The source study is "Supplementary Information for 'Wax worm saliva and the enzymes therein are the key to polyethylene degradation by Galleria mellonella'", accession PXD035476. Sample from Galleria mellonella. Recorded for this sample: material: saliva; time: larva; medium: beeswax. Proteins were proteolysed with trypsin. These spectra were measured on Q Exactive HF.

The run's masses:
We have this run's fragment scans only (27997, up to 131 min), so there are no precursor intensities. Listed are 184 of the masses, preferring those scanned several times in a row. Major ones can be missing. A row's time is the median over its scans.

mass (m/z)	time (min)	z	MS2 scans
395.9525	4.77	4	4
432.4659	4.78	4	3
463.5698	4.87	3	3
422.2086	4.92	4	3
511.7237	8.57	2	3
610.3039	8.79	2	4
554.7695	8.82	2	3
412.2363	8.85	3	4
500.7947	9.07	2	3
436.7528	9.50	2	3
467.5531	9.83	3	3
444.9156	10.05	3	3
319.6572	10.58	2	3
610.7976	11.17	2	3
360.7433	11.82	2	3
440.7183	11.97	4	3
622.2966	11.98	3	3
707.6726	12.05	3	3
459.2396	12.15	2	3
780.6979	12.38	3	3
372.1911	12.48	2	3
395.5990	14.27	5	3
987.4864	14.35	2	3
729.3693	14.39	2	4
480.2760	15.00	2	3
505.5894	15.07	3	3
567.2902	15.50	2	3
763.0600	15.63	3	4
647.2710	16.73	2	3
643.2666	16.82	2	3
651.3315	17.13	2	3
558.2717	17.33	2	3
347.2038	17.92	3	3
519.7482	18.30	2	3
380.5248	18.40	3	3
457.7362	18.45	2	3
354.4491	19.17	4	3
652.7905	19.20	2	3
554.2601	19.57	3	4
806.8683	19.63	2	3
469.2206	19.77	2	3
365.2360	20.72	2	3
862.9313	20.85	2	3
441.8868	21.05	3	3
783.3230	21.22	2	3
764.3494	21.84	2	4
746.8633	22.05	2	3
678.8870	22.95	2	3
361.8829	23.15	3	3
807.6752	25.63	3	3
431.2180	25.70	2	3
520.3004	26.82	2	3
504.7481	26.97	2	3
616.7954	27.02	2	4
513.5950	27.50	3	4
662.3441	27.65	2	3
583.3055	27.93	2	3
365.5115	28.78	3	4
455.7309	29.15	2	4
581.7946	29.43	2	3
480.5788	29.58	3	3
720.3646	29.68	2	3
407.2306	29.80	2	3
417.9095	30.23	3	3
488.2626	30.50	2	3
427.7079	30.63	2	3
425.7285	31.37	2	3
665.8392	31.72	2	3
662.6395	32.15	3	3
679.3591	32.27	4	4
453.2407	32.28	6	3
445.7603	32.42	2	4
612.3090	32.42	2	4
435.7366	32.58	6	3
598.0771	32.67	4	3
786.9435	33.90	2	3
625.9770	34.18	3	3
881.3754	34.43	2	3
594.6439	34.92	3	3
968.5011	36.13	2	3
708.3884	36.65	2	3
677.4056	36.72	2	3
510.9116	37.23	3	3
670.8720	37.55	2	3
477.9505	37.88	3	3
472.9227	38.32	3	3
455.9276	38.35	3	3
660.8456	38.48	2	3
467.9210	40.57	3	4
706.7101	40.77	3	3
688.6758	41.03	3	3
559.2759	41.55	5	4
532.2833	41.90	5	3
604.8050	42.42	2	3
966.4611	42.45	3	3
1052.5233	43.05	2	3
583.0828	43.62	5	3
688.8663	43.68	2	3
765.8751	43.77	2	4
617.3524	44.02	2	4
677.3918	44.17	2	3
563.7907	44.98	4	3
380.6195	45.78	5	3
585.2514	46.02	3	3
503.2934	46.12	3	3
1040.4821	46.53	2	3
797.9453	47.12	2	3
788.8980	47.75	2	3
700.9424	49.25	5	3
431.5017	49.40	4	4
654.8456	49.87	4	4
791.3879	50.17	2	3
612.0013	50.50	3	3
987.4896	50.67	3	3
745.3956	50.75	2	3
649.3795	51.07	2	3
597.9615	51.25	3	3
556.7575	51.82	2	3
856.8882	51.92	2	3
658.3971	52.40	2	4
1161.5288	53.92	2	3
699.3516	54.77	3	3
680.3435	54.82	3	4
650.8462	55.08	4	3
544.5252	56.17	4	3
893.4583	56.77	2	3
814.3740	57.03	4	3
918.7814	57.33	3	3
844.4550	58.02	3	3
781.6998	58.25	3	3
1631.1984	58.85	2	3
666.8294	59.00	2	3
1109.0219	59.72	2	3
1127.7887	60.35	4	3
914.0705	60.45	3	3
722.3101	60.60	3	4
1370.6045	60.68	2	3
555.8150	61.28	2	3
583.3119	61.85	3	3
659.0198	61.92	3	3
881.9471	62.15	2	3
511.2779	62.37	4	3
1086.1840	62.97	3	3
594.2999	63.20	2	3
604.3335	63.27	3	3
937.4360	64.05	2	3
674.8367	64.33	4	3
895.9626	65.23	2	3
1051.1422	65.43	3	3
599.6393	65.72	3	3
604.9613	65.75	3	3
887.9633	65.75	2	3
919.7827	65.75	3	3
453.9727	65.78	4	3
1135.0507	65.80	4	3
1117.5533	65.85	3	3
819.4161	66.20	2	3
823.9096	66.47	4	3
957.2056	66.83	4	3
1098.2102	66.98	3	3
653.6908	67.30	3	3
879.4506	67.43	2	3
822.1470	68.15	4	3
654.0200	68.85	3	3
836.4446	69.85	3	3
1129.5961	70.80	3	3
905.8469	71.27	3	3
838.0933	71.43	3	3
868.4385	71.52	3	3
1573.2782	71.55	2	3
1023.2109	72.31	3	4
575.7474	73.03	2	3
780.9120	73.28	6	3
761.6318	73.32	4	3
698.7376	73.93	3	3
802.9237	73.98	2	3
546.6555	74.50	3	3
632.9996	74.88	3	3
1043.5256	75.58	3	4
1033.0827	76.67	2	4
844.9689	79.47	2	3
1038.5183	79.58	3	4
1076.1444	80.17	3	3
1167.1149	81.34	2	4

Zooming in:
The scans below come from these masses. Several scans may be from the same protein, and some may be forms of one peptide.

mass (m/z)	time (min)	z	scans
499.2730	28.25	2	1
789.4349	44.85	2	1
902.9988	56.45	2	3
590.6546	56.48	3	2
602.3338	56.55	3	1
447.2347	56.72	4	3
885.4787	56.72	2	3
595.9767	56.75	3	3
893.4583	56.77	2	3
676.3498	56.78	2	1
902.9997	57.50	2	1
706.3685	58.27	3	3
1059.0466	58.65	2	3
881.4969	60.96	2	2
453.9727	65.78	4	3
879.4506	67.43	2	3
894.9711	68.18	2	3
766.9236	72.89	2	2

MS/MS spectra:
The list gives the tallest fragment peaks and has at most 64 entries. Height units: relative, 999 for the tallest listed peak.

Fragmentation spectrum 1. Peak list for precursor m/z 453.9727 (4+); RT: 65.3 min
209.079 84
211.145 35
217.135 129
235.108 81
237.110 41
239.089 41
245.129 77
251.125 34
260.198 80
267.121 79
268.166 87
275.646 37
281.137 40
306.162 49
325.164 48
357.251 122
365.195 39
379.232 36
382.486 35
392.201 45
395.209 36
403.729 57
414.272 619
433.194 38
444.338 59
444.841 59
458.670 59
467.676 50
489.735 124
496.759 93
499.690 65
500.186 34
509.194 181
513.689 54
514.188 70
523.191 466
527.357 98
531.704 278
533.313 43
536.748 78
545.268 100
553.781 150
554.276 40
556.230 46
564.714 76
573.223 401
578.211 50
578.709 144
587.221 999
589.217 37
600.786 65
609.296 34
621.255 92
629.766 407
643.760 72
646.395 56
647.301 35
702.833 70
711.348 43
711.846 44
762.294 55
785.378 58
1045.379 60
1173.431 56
Peak annotations:
- 260.198: y2
- 357.251: y3
- 414.272: y4
- 527.357: y5
- 496.759: y9++
- 553.781: y10++
- 711.348: y12++
- 245.129: b2
- 392.201: b3
- 1045.379: b8
- 1173.431: b9
- 545.268: y10-NH3++
- 609.296: y11-H2O++
- 702.833: y12-NH3++
- 217.135: a2
- 268.166: int(IGP)
- 711.846: y12++ isotope
Likeliest peptide: FPFWENGEQLIGPLK with a calcium ion in place of two protons (+37.947 Da); the site is not settled
ID confidence: fairly confident
Other contenders: nothing close
From: Arylphorin (LOC113516268, Q24995)

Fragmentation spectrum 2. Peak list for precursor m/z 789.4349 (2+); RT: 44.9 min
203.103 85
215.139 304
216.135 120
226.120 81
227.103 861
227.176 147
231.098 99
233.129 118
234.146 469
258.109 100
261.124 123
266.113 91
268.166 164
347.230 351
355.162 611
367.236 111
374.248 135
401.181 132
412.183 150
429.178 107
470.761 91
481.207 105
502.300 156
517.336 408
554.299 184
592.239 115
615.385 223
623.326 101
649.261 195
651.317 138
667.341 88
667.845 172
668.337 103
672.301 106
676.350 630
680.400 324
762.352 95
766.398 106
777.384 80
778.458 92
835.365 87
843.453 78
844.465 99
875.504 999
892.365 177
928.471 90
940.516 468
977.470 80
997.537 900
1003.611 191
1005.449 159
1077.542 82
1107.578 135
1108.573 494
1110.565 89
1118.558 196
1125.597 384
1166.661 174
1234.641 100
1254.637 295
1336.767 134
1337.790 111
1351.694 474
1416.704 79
Peak annotations:
- 234.146: y2
- 347.230: y3
- 517.336: y5
- 680.400: y6
- 940.516: y8
- 470.761: y8++
- 997.537: y9
- 1125.597: y10
- 1254.637: y11
- 1351.694: y12
- 676.350: y12++
- 227.176: b2
- 1118.558: b10
- 216.135: y2-H2O
- 1107.578: y10-H2O
- 1108.573: y10-NH3
- 554.299: y10-H2O++
- 667.341: y12-H2O++
- 227.103: int(PE)
- 233.129: int(PY-CO)
- 258.109: int(EQ)
- 261.124: int(PY)
- 355.162: int(PEQ)
- 412.183: int(PEQG)
- 481.207: int(GPYY)
- 672.301: int(PEQGPY)
Likeliest peptide: IIPEQGPYYGILSK
ID confidence: confident
Other contenders: nothing close
From: Arylphorin (LOC113516268, Q24995)

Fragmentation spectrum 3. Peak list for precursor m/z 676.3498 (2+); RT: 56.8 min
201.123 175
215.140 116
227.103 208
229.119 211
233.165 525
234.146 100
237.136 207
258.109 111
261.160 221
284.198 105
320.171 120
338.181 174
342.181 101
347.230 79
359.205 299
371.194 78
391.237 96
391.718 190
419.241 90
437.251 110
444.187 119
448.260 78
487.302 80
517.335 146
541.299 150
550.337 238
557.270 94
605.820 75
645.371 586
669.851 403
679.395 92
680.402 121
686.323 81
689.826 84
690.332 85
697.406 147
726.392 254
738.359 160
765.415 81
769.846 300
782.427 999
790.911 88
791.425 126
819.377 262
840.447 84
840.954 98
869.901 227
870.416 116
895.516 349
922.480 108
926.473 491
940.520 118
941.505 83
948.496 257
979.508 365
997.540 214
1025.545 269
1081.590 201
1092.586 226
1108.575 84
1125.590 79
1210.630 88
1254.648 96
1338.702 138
Compared with scan 2, the neutral mass is about 226.17 Da lighter. The peaks in common include that scan's y2, y3, y5, y6, y8, y9, y10 and y11.
Peak annotations:
- 234.146: y2
- 347.230: y3
- 517.335: y5
- 680.402: y6
- 940.520: y8
- 997.540: y9
- 1125.590: y10
- 1254.648: y11
- 227.103: b2
- 1108.575: y10-NH3
Likeliest peptide: PEQGPYYGILSK
ID confidence: fairly confident
Other contenders: nothing close
From: Arylphorin (LOC113516268, Q24995)

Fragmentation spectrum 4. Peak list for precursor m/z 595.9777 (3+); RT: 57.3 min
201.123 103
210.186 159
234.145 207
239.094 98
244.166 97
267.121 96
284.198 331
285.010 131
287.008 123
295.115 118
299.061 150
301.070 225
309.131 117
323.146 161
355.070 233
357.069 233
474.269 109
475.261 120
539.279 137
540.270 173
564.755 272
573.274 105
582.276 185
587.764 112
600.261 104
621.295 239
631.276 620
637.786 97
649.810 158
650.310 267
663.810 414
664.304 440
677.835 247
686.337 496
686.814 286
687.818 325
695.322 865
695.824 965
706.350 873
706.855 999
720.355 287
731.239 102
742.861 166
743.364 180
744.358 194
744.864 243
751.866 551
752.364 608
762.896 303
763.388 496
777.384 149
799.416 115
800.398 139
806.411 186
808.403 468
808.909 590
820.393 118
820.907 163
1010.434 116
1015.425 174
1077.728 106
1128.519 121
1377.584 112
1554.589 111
Peak annotations:
- 234.145: y2
- 695.322: y12++
- 751.866: y13++
- 808.403: y14++
- 284.198: b3
- 637.786: y11-H2O++
- 686.814: y12-NH3++
- 742.861: y13-H2O++
- 695.824: y12++ isotope
- 743.364: y13-H2O++ isotope
- 752.364: y13++ isotope
- 808.909: y14++ isotope
Likeliest peptide: GLIIPEQGPYYGILSK with a calcium ion in place of two protons (+37.947 Da); the site is not settled
ID confidence: tentative
Other contenders: nothing close
From: Arylphorin (LOC113516268, Q24995), if the peptide is right

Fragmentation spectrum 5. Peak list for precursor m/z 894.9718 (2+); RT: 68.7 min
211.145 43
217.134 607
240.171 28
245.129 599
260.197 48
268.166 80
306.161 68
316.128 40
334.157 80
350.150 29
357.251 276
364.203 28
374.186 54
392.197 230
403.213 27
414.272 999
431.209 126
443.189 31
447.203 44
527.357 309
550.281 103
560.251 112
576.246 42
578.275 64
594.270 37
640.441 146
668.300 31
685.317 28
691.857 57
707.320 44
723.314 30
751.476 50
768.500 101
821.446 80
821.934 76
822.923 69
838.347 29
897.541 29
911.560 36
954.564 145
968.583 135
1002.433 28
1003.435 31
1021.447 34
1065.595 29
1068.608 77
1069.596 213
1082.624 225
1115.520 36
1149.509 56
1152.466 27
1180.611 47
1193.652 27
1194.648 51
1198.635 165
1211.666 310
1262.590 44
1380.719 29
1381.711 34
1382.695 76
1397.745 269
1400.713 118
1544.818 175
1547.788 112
Compared with scan 1, the neutral mass is about 23.93 Da lighter. The peaks in common include scan 1's b2, b3, y2, y3, y4 and y5. Moved by the same mass: that scan's b8 to 1021.447, b9 to 1149.509.
Peak annotations:
- 260.197: y2
- 357.251: y3
- 414.272: y4
- 527.357: y5
- 640.441: y6
- 768.500: y7
- 911.560: y8
- 968.583: y9
- 1082.624: y10
- 1211.666: y11
- 1397.745: y12
- 1544.818: y13
- 245.129: b2
- 392.197: b3
- 578.275: b4
- 707.320: b5
- 1021.447: b8
- 1149.509: b9
- 1262.590: b10
- 751.476: y7-NH3
- 1065.595: y10-NH3
- 1193.652: y11-H2O
- 1194.648: y11-NH3
- 1380.719: y12-NH3
- 374.186: b3-H2O
- 1003.435: b8-H2O
- 217.134: a2
- 364.203: a3
- 550.281: a4
- 211.145: int(PL)
- 268.166: int(IGP)
- 306.161: int(FW-CO)
- 316.128: int(WE)
- 334.157: int(FW)
- 431.209: int(PFW)
- 443.189: int(NGE(+14.02)Q)
- 560.251: int(PFWE)
- 1381.711: y12-NH3 isotope
Likeliest peptide: FPFWENGE(+14.02)QLIGPLK
ID confidence: fairly confident
Other contenders: nothing close
From: Arylphorin (LOC113516268, Q24995)

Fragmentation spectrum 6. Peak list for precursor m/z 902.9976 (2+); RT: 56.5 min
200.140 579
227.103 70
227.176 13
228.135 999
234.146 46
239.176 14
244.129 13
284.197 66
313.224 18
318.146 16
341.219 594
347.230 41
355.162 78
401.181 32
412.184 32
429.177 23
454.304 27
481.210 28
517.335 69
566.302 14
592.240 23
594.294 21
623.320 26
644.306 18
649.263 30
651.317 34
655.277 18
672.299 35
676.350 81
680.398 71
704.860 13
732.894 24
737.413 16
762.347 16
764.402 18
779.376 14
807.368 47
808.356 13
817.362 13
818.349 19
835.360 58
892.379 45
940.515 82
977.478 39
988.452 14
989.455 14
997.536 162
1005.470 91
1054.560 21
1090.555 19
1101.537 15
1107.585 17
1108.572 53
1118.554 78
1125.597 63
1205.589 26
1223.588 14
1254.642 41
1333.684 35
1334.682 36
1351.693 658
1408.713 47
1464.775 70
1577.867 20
Relative to scan 2, this peptide measures about 227.13 Da heavier. Shared peaks include that scan's y2, y3, y5, y8, y9, y11, y12 and y12++. Moved by the same mass: that scan's b2 to 454.304 (b4 here).
Peak annotations:
- 234.146: y2
- 347.230: y3
- 517.335: y5
- 940.515: y8
- 997.536: y9
- 1254.642: y11
- 1351.693: y12
- 676.350: y12++
- 1464.775: y13
- 732.894: y13++
- 1577.867: y14
- 228.135: b2
- 341.219: b3
- 454.304: b4
- 680.398: b6
- 1125.597: b10
- 1333.684: y12-H2O
- 1107.585: b10-H2O
- 1108.572: b10-NH3
- 200.140: a2
- 313.224: a3
- 227.103: int(PE)
- 227.176: int(LI)
- 284.197: int(GIL)
- 318.146: int(GPY)
- 355.162: int(PEQ)
- 412.184: int(PEQG)
- 481.210: int(GPYY)
- 594.294: int(PYYGI)
- 672.299: int(PEQGPY)
- 1334.682: y12-H2O isotope
Likeliest peptide: (+57.02)-GLIIPEQGPYYGILSK
ID confidence: leaning
Other contenders: nothing close
From: Arylphorin (LOC113516268, Q24995), if the peptide is right

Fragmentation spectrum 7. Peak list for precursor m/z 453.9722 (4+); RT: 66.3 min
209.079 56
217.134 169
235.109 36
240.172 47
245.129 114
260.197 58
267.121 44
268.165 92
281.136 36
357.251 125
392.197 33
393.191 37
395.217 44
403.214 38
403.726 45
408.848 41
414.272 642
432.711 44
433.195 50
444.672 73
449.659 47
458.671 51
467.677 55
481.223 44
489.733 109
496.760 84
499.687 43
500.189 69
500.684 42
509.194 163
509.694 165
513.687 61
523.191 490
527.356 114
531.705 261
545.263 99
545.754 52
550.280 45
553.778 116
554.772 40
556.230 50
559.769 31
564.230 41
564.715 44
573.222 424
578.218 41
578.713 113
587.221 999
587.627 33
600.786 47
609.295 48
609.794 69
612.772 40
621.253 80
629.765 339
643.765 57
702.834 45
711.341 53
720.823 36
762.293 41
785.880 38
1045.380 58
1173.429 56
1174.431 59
Same precursor as scan 1. The peaks in common include scan 1's b9, y2, y3, y4, y5, y9++, y10++ and y12++.
Peak annotations:
- 260.197: y2
- 357.251: y3
- 414.272: y4
- 527.356: y5
- 496.760: y9++
- 553.778: y10++
- 711.341: y12++
- 245.129: b2
- 392.197: b3
- 1045.380: b8
- 1173.429: b9
- 545.263: y10-NH3++
- 609.295: y11-H2O++
- 609.794: y11-NH3++
- 702.834: y12-NH3++
- 217.134: a2
- 268.165: int(IGP)
- 1174.431: b9 isotope
Likeliest peptide: FPFWENGEQLIGPLK and a calcium ion in place of two protons (+37.947 Da), position not fixed by the fragments
ID confidence: fairly confident
Other contenders: nothing close
From: Arylphorin (LOC113516268, Q24995)

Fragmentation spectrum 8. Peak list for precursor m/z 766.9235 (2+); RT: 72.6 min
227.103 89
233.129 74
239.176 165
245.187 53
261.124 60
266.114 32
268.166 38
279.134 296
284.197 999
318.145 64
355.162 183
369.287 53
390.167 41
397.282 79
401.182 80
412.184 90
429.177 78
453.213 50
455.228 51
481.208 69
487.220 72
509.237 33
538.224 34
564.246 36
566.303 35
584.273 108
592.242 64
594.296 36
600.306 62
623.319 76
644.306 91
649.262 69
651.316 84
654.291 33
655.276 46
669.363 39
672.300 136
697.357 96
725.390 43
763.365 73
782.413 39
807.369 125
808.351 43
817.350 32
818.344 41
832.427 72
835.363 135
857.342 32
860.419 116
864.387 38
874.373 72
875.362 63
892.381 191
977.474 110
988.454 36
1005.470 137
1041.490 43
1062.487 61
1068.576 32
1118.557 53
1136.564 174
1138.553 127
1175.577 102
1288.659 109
Peak annotations:
- 245.187: y2
- 725.390: y6
- 782.413: y7
- 1136.564: y10
- 284.197: b3
- 397.282: b4
- 1068.576: b10
- 1288.659: b12
- 1118.557: y10-H2O
- 369.287: a4
- 318.145: int(GPY)
- 355.162: int(PEQ)
- 412.184: int(PEQG)
- 481.208: int(GPYY)
- 509.237: int(PEQGP)
- 594.296: int(PYYGI)
- 672.300: int(PEQGPY)
Likeliest peptide: GLIIPEQGPYYGIL
ID confidence: fairly confident
Other contenders: nothing close
From: Arylphorin (LOC113516268, Q24995)

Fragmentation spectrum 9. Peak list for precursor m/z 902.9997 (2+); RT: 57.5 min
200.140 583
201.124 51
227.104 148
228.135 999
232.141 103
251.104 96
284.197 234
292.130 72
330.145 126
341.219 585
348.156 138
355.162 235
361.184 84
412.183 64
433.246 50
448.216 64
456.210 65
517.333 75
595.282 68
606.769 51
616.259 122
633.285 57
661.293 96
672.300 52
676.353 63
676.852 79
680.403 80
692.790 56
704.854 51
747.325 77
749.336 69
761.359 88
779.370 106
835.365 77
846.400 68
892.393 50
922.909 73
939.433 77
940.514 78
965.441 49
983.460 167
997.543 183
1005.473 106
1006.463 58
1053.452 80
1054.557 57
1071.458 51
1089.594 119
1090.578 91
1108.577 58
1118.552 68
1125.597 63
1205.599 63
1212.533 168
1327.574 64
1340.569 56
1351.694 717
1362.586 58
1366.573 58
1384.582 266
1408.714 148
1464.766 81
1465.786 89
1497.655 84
Relative to scan 2, the neutral mass is about 227.13 Da heavier. Shared peaks include that scan's y5, y8, y9, y12 and y12++.
Peak annotations:
- 517.333: y5
- 940.514: y8
- 997.543: y9
- 1351.694: y12
- 676.353: y12++
- 1464.766: y13
- 228.135: b2
- 341.219: b3
- 680.403: b6
- 1125.597: b10
- 1108.577: b10-NH3
- 200.140: a2
- 201.124: int(LS)
- 227.104: int(PE)
- 284.197: int(GIL)
- 355.162: int(PEQ)
- 412.183: int(PEQG)
- 672.300: int(PEQGPY)
- 676.852: y12++ isotope
Likeliest peptide: (+57.02)-GLIIPEQGPYYGILSK
ID confidence: leaning
Other contenders: nothing close
From: Arylphorin (LOC113516268, Q24995), if the peptide is right

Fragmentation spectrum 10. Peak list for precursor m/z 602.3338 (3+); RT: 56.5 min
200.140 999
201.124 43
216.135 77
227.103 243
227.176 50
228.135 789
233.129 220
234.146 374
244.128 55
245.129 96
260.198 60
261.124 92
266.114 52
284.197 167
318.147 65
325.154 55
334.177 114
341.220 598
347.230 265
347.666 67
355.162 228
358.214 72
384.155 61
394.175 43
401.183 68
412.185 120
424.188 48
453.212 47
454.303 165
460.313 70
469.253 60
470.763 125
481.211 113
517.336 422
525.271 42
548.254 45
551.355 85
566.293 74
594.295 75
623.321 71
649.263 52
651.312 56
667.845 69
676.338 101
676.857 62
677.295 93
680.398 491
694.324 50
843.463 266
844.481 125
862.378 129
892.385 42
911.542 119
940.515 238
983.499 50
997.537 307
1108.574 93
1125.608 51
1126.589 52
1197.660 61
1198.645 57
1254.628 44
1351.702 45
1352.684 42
Against scan 2, the neutral mass is about 227.12 Da heavier. Shared peaks include scan 2's y2, y3, y5, y8, y8++, y9, y11 and y12. Moved by the same mass: scan 2's b2 to 454.303 (b4 here).
Peak annotations:
- 234.146: y2
- 347.230: y3
- 460.313: y4
- 517.336: y5
- 843.463: y7
- 940.515: y8
- 470.763: y8++
- 997.537: y9
- 1254.628: y11
- 1351.702: y12
- 228.135: b2
- 341.220: b3
- 454.303: b4
- 551.355: b5
- 680.398: b6
- 1125.608: b10
- 216.135: y2-H2O
- 1108.574: b10-NH3
- 200.140: a2
- 201.124: int(LS)
- 227.103: int(PE)
- 227.176: int(LI)
- 233.129: int(PY-CO)
- 261.124: int(PY)
- 284.197: int(GIL)
- 318.147: int(GPY)
- 334.177: int(YGI)
- 355.162: int(PEQ)
- 384.155: int(YYG)
- 412.185: int(PEQG)
- 424.188: int(PYY)
- 481.211: int(GPYY)
- 594.295: int(PYYGI)
Likeliest peptide: (+57.02)-GLIIPEQGPYYGILSK
ID confidence: leaning
Other contenders: nothing close
From: Arylphorin (LOC113516268, Q24995), if the peptide is right

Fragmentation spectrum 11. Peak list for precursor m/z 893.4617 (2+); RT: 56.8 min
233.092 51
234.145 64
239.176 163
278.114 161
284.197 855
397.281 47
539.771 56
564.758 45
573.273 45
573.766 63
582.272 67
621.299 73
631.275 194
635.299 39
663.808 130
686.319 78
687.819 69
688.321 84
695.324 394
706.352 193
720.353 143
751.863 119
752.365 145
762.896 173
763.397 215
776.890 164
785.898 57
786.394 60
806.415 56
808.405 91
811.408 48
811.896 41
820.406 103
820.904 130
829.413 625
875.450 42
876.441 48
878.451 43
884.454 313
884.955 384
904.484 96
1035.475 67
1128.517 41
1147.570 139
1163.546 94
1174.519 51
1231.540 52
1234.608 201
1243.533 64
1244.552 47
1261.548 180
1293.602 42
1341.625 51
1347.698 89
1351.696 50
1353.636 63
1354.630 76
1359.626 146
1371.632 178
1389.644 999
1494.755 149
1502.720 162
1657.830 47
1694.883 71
Peak annotations: nothing assigned
Likeliest peptide: unassigned

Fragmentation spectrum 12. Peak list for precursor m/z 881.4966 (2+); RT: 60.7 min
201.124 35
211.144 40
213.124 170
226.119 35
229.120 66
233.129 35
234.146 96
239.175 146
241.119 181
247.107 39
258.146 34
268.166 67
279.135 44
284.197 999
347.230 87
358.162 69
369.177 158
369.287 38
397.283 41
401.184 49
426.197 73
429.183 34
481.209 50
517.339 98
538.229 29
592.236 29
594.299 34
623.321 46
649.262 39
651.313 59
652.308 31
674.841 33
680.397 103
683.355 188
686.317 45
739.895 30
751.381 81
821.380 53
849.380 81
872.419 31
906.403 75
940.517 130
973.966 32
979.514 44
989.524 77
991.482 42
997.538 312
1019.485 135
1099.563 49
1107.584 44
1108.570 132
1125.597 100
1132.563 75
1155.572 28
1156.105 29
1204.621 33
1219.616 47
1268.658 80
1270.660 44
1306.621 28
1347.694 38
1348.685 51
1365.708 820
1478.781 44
Relative to scan 2, this peptide measures about 184.12 Da heavier. Shared peaks include scan 2's y2, y3, y5, y6, y8, y9 and y10.
Peak annotations:
- 234.146: y2
- 347.230: y3
- 517.339: y5
- 680.397: y6
- 940.517: y8
- 997.538: y9
- 1125.597: y10
- 1268.658: y11
- 1365.708: y12
- 683.355: y12++
- 1478.781: y13
- 739.895: y13++
- 284.197: b3
- 397.283: b4
- 979.514: y9-H2O
- 1107.584: y10-H2O
- 1108.570: y10-NH3
- 1347.694: y12-H2O
- 1348.685: y12-NH3
- 674.841: y12-NH3++
- 369.287: a4
- 201.124: int(LS)
- 211.144: int(IP)
- 213.124: int(PE(+14.02)-CO)
- 241.119: int(PE(+14.02))
- 369.177: int(PE(+14.02)Q)
- 426.197: int(PE(+14.02)QG)
- 481.209: int(GPYY)
- 686.317: int(PE(+14.02)QGPY)
Likeliest peptide: GLIIPE(+14.02)QGPYYGILSK
ID confidence: fairly confident
Other contenders: nothing close
From: Arylphorin (LOC113516268, Q24995)

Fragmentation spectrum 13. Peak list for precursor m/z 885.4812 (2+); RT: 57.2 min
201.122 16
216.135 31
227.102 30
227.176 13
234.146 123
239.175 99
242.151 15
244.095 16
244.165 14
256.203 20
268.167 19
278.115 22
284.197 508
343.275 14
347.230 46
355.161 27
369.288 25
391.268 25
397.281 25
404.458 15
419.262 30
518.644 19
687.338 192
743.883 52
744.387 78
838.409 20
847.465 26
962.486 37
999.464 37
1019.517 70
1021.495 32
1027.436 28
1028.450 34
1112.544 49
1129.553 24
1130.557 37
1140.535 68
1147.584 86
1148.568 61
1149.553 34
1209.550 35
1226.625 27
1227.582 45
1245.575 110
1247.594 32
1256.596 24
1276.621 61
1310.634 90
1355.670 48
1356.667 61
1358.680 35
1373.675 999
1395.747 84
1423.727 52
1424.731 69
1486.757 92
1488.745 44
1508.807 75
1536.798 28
Peak annotations: nothing assigned
Likeliest peptide: unknown

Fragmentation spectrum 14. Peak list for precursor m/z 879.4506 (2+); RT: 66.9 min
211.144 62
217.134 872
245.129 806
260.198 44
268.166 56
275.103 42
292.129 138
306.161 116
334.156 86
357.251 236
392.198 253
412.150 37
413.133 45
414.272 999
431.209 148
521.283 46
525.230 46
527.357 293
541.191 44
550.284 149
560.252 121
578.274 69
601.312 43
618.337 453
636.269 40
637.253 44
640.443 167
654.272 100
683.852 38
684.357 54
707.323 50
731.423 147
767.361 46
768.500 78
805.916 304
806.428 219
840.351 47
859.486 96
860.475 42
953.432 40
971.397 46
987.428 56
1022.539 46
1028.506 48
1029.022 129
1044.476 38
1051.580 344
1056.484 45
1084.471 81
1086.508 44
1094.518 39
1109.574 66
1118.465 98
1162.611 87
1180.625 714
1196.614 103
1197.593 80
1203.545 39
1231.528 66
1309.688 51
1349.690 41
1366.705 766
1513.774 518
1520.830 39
Against scan 5, the neutral mass is about 31.04 Da lighter. The peaks in common include that scan's b4, b5, y2, y3, y4, y5, y6 and y7. Shifted by that mass: scan 5's b9 to 1118.465, y10 to 1051.580, y11 to 1180.625, y12 to 1366.705, y13 to 1513.774.
Peak annotations:
- 260.198: y2
- 357.251: y3
- 414.272: y4
- 527.357: y5
- 640.443: y6
- 768.500: y7
- 1051.580: y10
- 1180.625: y11
- 1366.705: y12
- 683.852: y12++
- 1513.774: y13
- 805.916: y14++
- 245.129: b2
- 392.198: b3
- 578.274: b4
- 707.323: b5
- 1118.465: b9
- 1162.611: y11-H2O
- 217.134: a2
- 550.284: a4
- 211.144: int(PL)
- 268.166: int(IGP)
- 306.161: int(FW-CO)
- 334.156: int(FW)
- 412.150: int(N(-17.03)GEQ)
- 413.133: int(EN(-17.03)GE)
- 431.209: int(PFW)
- 560.252: int(PFWE)
- 684.357: y12++ isotope
Likeliest peptide: FPFWEN(-17.03)GEQLIGPLK
ID confidence: leaning
Other contenders: nothing close
From: Arylphorin (LOC113516268, Q24995), if the peptide is right

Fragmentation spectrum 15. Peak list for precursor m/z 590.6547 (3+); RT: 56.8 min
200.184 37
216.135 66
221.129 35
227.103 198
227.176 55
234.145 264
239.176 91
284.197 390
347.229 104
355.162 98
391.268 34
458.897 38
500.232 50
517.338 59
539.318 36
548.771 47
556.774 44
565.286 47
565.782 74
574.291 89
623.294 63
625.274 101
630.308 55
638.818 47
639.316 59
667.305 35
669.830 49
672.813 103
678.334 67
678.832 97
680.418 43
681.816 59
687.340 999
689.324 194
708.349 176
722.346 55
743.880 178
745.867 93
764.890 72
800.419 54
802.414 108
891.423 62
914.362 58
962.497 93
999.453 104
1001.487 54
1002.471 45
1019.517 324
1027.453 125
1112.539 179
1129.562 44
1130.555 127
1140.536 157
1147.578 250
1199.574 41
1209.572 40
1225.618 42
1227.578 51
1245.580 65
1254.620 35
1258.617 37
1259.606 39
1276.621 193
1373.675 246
Peak annotations: nothing assigned
Likeliest peptide: no reliable match

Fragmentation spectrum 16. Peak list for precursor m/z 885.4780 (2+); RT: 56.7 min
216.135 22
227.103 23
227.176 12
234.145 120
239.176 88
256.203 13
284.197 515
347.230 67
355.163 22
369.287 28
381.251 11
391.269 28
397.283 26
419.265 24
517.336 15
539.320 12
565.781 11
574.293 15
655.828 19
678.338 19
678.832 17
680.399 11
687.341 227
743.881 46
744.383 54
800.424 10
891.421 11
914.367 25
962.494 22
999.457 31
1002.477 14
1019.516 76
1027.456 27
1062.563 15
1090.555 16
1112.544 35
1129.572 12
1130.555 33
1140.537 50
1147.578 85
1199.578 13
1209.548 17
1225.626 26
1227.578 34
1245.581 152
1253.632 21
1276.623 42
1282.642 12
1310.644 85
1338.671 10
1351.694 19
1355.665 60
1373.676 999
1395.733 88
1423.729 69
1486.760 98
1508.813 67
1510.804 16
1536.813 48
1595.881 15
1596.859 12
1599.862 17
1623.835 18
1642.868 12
Peak annotations: nothing assigned
Likeliest peptide: none found

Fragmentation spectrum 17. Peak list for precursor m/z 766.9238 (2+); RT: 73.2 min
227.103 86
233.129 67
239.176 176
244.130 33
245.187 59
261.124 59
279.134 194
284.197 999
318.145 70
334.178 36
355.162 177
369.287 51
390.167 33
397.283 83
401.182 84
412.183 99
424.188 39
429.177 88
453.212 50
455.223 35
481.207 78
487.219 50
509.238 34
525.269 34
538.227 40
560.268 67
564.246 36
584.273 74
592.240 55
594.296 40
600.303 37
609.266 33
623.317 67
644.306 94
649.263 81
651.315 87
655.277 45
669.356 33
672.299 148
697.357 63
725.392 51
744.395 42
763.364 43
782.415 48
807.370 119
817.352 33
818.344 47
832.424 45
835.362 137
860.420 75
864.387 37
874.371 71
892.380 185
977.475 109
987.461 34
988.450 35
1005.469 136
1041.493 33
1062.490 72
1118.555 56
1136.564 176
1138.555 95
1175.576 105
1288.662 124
The same precursor as scan 8. The peaks in common include that scan's b3, b4, b12, y2, y6, y7 and y10.
Peak annotations:
- 245.187: y2
- 725.392: y6
- 782.415: y7
- 1136.564: y10
- 284.197: b3
- 397.283: b4
- 1288.662: b12
- 1118.555: y10-H2O
- 369.287: a4
- 318.145: int(GPY)
- 334.178: int(YGI)
- 355.162: int(PEQ)
- 412.183: int(PEQG)
- 424.188: int(PYY)
- 481.207: int(GPYY)
- 509.238: int(PEQGP)
- 594.296: int(PYYGI)
- 672.299: int(PEQGPY)
Likeliest peptide: GLIIPEQGPYYGIL
ID confidence: leaning
Other contenders: nothing close
From: Arylphorin (LOC113516268, Q24995), if the peptide is right

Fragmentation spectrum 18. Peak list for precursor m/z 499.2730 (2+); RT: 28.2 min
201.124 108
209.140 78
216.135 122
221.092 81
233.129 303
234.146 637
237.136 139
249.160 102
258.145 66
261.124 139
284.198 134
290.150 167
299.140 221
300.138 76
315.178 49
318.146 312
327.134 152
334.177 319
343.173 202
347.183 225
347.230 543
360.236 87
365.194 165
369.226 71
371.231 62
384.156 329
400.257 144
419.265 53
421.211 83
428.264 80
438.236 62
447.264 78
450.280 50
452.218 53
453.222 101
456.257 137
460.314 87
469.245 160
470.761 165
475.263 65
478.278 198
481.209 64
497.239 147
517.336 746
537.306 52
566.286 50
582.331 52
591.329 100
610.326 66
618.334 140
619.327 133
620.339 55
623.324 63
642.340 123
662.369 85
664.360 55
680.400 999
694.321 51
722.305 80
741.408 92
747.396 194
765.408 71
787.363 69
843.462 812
Compared with scan 3, the neutral mass is about 354.15 Da lighter. The peaks in common include scan 3's y2, y3, y5 and y6.
Peak annotations:
- 234.146: y2
- 347.230: y3
- 460.314: y4
- 517.336: y5
- 680.400: y6
- 843.462: y7
- 470.761: y8++
- 318.146: b3
- 481.209: b4
- 216.135: y2-H2O
- 300.138: b3-H2O
- 290.150: a3
- 201.124: int(LS)
- 221.092: int(YG)
- 233.129: int(PY-CO)
- 261.124: int(PY)
- 284.198: int(GIL)
- 299.140: int(YY-CO)
- 327.134: int(YY)
- 334.177: int(YGI)
- 371.231: int(GILS)
- 384.156: int(YYG)
- 447.264: int(YGIL)
- 497.239: int(YYGI)
Likeliest peptide: GPYYGILSK
ID confidence: confident
Other contenders: nothing close
From: Arylphorin (LOC113516268, Q24995)

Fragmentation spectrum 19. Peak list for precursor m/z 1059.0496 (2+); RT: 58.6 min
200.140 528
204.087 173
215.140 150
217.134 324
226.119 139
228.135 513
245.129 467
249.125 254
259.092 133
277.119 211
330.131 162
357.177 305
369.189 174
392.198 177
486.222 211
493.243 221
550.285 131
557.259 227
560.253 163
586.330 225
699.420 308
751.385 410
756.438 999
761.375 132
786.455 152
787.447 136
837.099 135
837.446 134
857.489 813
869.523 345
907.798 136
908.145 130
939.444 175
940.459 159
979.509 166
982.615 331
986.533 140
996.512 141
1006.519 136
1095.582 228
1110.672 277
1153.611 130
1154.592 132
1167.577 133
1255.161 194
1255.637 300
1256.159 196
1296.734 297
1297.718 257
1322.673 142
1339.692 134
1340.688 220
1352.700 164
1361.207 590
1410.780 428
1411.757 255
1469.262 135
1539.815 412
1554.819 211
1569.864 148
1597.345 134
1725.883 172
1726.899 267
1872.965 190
Compared with scan 5, this peptide measures about 328.16 Da heavier. The peaks in common include scan 5's b2 and b3. Moved by the same mass: that scan's y9 to 1296.734 (y11 here), y10 to 1410.780 (y12 here), y11 to 1539.815 (y13 here), y12 to 1725.883 (y14 here), y13 to 1872.965 (y15 here).
Peak annotations:
- 699.420: y5
- 756.438: y6
- 869.523: y7
- 982.615: y8
- 1110.672: y9
- 1296.734: y11
- 1410.780: y12
- 1539.815: y13
- 1725.883: y14
- 1872.965: y15
- 245.129: b2
- 392.198: b3
- 217.134: a2
- 560.253: int(PFWE)
- 1726.899: y14 isotope
Likeliest peptide: FPFWENGEQLIGPLK(+57.02)ER
ID confidence: tentative
Other contenders: FPFWENGEQLIGPLKE(+57.02)R - doubtful
From: Arylphorin (LOC113516268, Q24995), if the peptide is right

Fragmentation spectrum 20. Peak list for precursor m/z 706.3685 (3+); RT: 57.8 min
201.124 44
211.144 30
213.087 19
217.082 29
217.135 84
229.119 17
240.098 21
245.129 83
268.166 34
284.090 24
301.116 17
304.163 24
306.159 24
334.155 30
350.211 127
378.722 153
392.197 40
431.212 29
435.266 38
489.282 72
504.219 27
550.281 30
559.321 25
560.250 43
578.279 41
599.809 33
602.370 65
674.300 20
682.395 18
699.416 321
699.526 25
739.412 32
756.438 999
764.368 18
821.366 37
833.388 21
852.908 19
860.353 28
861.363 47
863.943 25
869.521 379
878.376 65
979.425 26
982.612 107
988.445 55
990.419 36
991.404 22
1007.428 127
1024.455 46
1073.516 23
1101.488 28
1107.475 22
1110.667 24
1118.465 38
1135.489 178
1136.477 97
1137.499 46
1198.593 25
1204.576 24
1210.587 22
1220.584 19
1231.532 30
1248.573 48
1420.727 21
Against scan 5, the neutral mass is about 328.15 Da heavier. Shared peaks include scan 5's b2, b3 and b4.
Peak annotations:
- 304.163: y2
- 489.282: y3
- 602.370: y4
- 699.416: y5
- 350.211: y5++
- 756.438: y6
- 378.722: y6++
- 869.521: y7
- 435.266: y7++
- 982.612: y8
- 1110.667: y9
- 245.129: b2
- 392.197: b3
- 578.279: b4
- 821.366: b6
- 878.376: b7
- 1007.428: b8
- 1135.489: b9
- 1248.573: b10
- 682.395: y5-NH3
- 739.412: y6-NH3
- 861.363: b7-NH3
- 1118.465: b9-NH3
- 1231.532: b10-NH3
- 217.135: a2
- 550.281: a4
- 1220.584: a10
- 211.144: int(PL)
- 268.166: int(IGP)
- 301.116: int(ENG)
- 306.159: int(FW-CO)
- 334.155: int(FW)
- 431.212: int(PFW)
- 560.250: int(PFWE)
- 674.300: int(PFWEN)
Likeliest peptide: FPFWENGEQLIGPLK(+57.02)ER
ID confidence: leaning
Other contenders: nothing close
From: Arylphorin (LOC113516268, Q24995), if the peptide is right

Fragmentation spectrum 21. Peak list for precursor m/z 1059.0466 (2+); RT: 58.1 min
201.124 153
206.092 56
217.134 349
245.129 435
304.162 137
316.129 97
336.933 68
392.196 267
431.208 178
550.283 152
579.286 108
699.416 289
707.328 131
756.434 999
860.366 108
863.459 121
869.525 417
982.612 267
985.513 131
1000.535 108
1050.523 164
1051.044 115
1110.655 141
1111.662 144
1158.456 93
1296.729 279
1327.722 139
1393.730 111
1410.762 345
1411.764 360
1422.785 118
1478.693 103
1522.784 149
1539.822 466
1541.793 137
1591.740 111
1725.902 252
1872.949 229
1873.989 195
Against scan 1, this peptide measures about 304.22 Da heavier. Shared peaks include that scan's b2 and b3. Moved by the same mass, divided by the ion's charge: scan 1's y12++ to 863.459 (y14++ here).
Peak annotations:
- 304.162: y2
- 699.416: y5
- 756.434: y6
- 869.525: y7
- 982.612: y8
- 1110.655: y9
- 1296.729: y11
- 1410.762: y12
- 1539.822: y13
- 1725.902: y14
- 863.459: y14++
- 1872.949: y15
- 985.513: y16++
- 245.129: b2
- 392.196: b3
- 707.328: b5
- 1393.730: y12-NH3
- 1522.784: y13-NH3
- 860.366: b7-H2O
- 217.134: a2
- 1050.523: p-NH3++
- 316.129: int(WE)
- 431.208: int(PFW)
- 1111.662: y9 isotope
- 1411.764: y12 isotope
Likeliest peptide: FPFWENGEQLIGPLK(+57.02)ER
ID confidence: leaning
Other contenders: nothing close
From: Arylphorin (LOC113516268, Q24995), if the peptide is right

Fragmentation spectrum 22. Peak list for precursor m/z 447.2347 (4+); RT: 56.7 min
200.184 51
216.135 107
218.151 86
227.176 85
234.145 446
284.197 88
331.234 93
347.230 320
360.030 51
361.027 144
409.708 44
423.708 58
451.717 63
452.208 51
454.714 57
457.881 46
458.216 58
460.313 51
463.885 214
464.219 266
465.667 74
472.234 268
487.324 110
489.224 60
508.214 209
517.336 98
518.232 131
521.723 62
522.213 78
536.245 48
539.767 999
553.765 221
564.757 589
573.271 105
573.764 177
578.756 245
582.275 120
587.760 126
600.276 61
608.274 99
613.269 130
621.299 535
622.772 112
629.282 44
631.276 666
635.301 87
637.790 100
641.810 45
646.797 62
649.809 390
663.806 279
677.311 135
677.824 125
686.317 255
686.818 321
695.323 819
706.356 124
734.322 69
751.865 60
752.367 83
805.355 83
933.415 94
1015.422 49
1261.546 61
Peak annotations:
- 234.145: y2
- 347.230: y3
- 460.313: y4
- 517.336: y5
- 646.797: y11++
- 695.323: y12++
- 751.865: y13++
- 284.197: b3
- 216.135: y2-H2O
- 637.790: y11-H2O++
- 686.317: y12-H2O++
- 686.818: y12-H2O++ isotope
- 752.367: y13++ isotope
Likeliest peptide: GLIIPEQGPYYGILSK and a calcium ion in place of two protons (+37.947 Da), position not fixed by the fragments
ID confidence: tentative
Other contenders: nothing close
From: Arylphorin (LOC113516268, Q24995), if the peptide is right

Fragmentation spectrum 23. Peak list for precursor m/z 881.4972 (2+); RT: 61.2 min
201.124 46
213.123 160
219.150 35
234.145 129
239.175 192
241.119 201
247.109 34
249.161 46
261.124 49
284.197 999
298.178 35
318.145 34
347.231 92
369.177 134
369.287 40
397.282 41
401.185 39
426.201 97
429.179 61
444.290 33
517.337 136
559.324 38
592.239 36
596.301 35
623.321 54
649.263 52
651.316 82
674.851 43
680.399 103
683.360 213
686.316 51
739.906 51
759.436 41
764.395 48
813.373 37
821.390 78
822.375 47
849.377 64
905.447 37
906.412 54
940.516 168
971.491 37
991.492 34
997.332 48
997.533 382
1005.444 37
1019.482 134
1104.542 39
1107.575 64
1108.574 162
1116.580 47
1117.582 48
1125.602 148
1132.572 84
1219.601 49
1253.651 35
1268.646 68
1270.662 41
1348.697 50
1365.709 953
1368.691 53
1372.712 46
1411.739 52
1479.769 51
Same precursor as scan 12. Recurring here: that scan's y6, y8, y9, y10, y11, y12, y12++ and y13++.
Peak annotations:
- 234.145: y2
- 347.231: y3
- 517.337: y5
- 680.399: y6
- 940.516: y8
- 997.533: y9
- 1125.602: y10
- 1268.646: y11
- 1365.709: y12
- 683.360: y12++
- 739.906: y13++
- 284.197: b3
- 397.282: b4
- 1107.575: y10-H2O
- 1108.574: y10-NH3
- 1348.697: y12-NH3
- 674.851: y12-NH3++
- 369.287: a4
- 201.124: int(LS)
- 213.123: int(PE(+14.02)-CO)
- 241.119: int(PE(+14.02))
- 261.124: int(PY)
- 318.145: int(GPY)
- 369.177: int(PE(+14.02)Q)
- 426.201: int(PE(+14.02)QG)
- 686.316: int(PE(+14.02)QGPY)
Likeliest peptide: GLIIPE(+14.02)QGPYYGILSK
ID confidence: fairly confident
Other contenders: nothing close
From: Arylphorin (LOC113516268, Q24995)

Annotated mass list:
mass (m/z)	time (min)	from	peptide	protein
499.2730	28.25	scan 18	GPYYGILSK	LOC113516268
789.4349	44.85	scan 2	IIPEQGPYYGILSK	LOC113516268
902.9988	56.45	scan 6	(+57.02)-GLIIPEQGPYYGILSK (uncertain)	LOC113516268, if the peptide is right
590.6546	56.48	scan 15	unknown	-
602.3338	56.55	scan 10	(+57.02)-GLIIPEQGPYYGILSK (uncertain)	LOC113516268, if the peptide is right
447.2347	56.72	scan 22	GLIIPEQGPYYGILSK with a calcium ion in place of two protons (+37.947 Da) (unlocalised) (only a guess)	LOC113516268, if the peptide is right
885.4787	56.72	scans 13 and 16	unknown	-
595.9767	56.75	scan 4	GLIIPEQGPYYGILSK + a calcium ion in place of two protons (+37.947 Da) (site open) (only a guess)	LOC113516268, if the peptide is right
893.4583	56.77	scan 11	unknown	-
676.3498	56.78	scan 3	PEQGPYYGILSK	LOC113516268
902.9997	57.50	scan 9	(+57.02)-GLIIPEQGPYYGILSK (uncertain)	LOC113516268, if the peptide is right
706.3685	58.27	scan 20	FPFWENGEQLIGPLK(+57.02)ER (uncertain)	LOC113516268, if the peptide is right
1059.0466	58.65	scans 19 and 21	FPFWENGEQLIGPLK(+57.02)ER (uncertain)	LOC113516268, if the peptide is right
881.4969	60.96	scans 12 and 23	GLIIPE(+14.02)QGPYYGILSK	LOC113516268
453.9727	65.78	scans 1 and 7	FPFWENGEQLIGPLK plus a calcium ion in place of two protons (+37.947 Da), site not determined	LOC113516268
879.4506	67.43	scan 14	FPFWEN(-17.03)GEQLIGPLK (uncertain)	LOC113516268, if the peptide is right
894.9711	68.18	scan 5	FPFWENGE(+14.02)QLIGPLK	LOC113516268
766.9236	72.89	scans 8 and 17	GLIIPEQGPYYGIL	LOC113516268

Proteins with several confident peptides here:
- Scans 1, 2, 3, 5, 7, 8, 12, 18 and 23: 6 peptides of Arylphorin (LOC113516268, Q24995). These scans cover residues 187-202 and 245-259 of its 702 residues. Scans 4, 6, 9, 10, 14, 17, 19, 20, 21 and 22 may belong here too.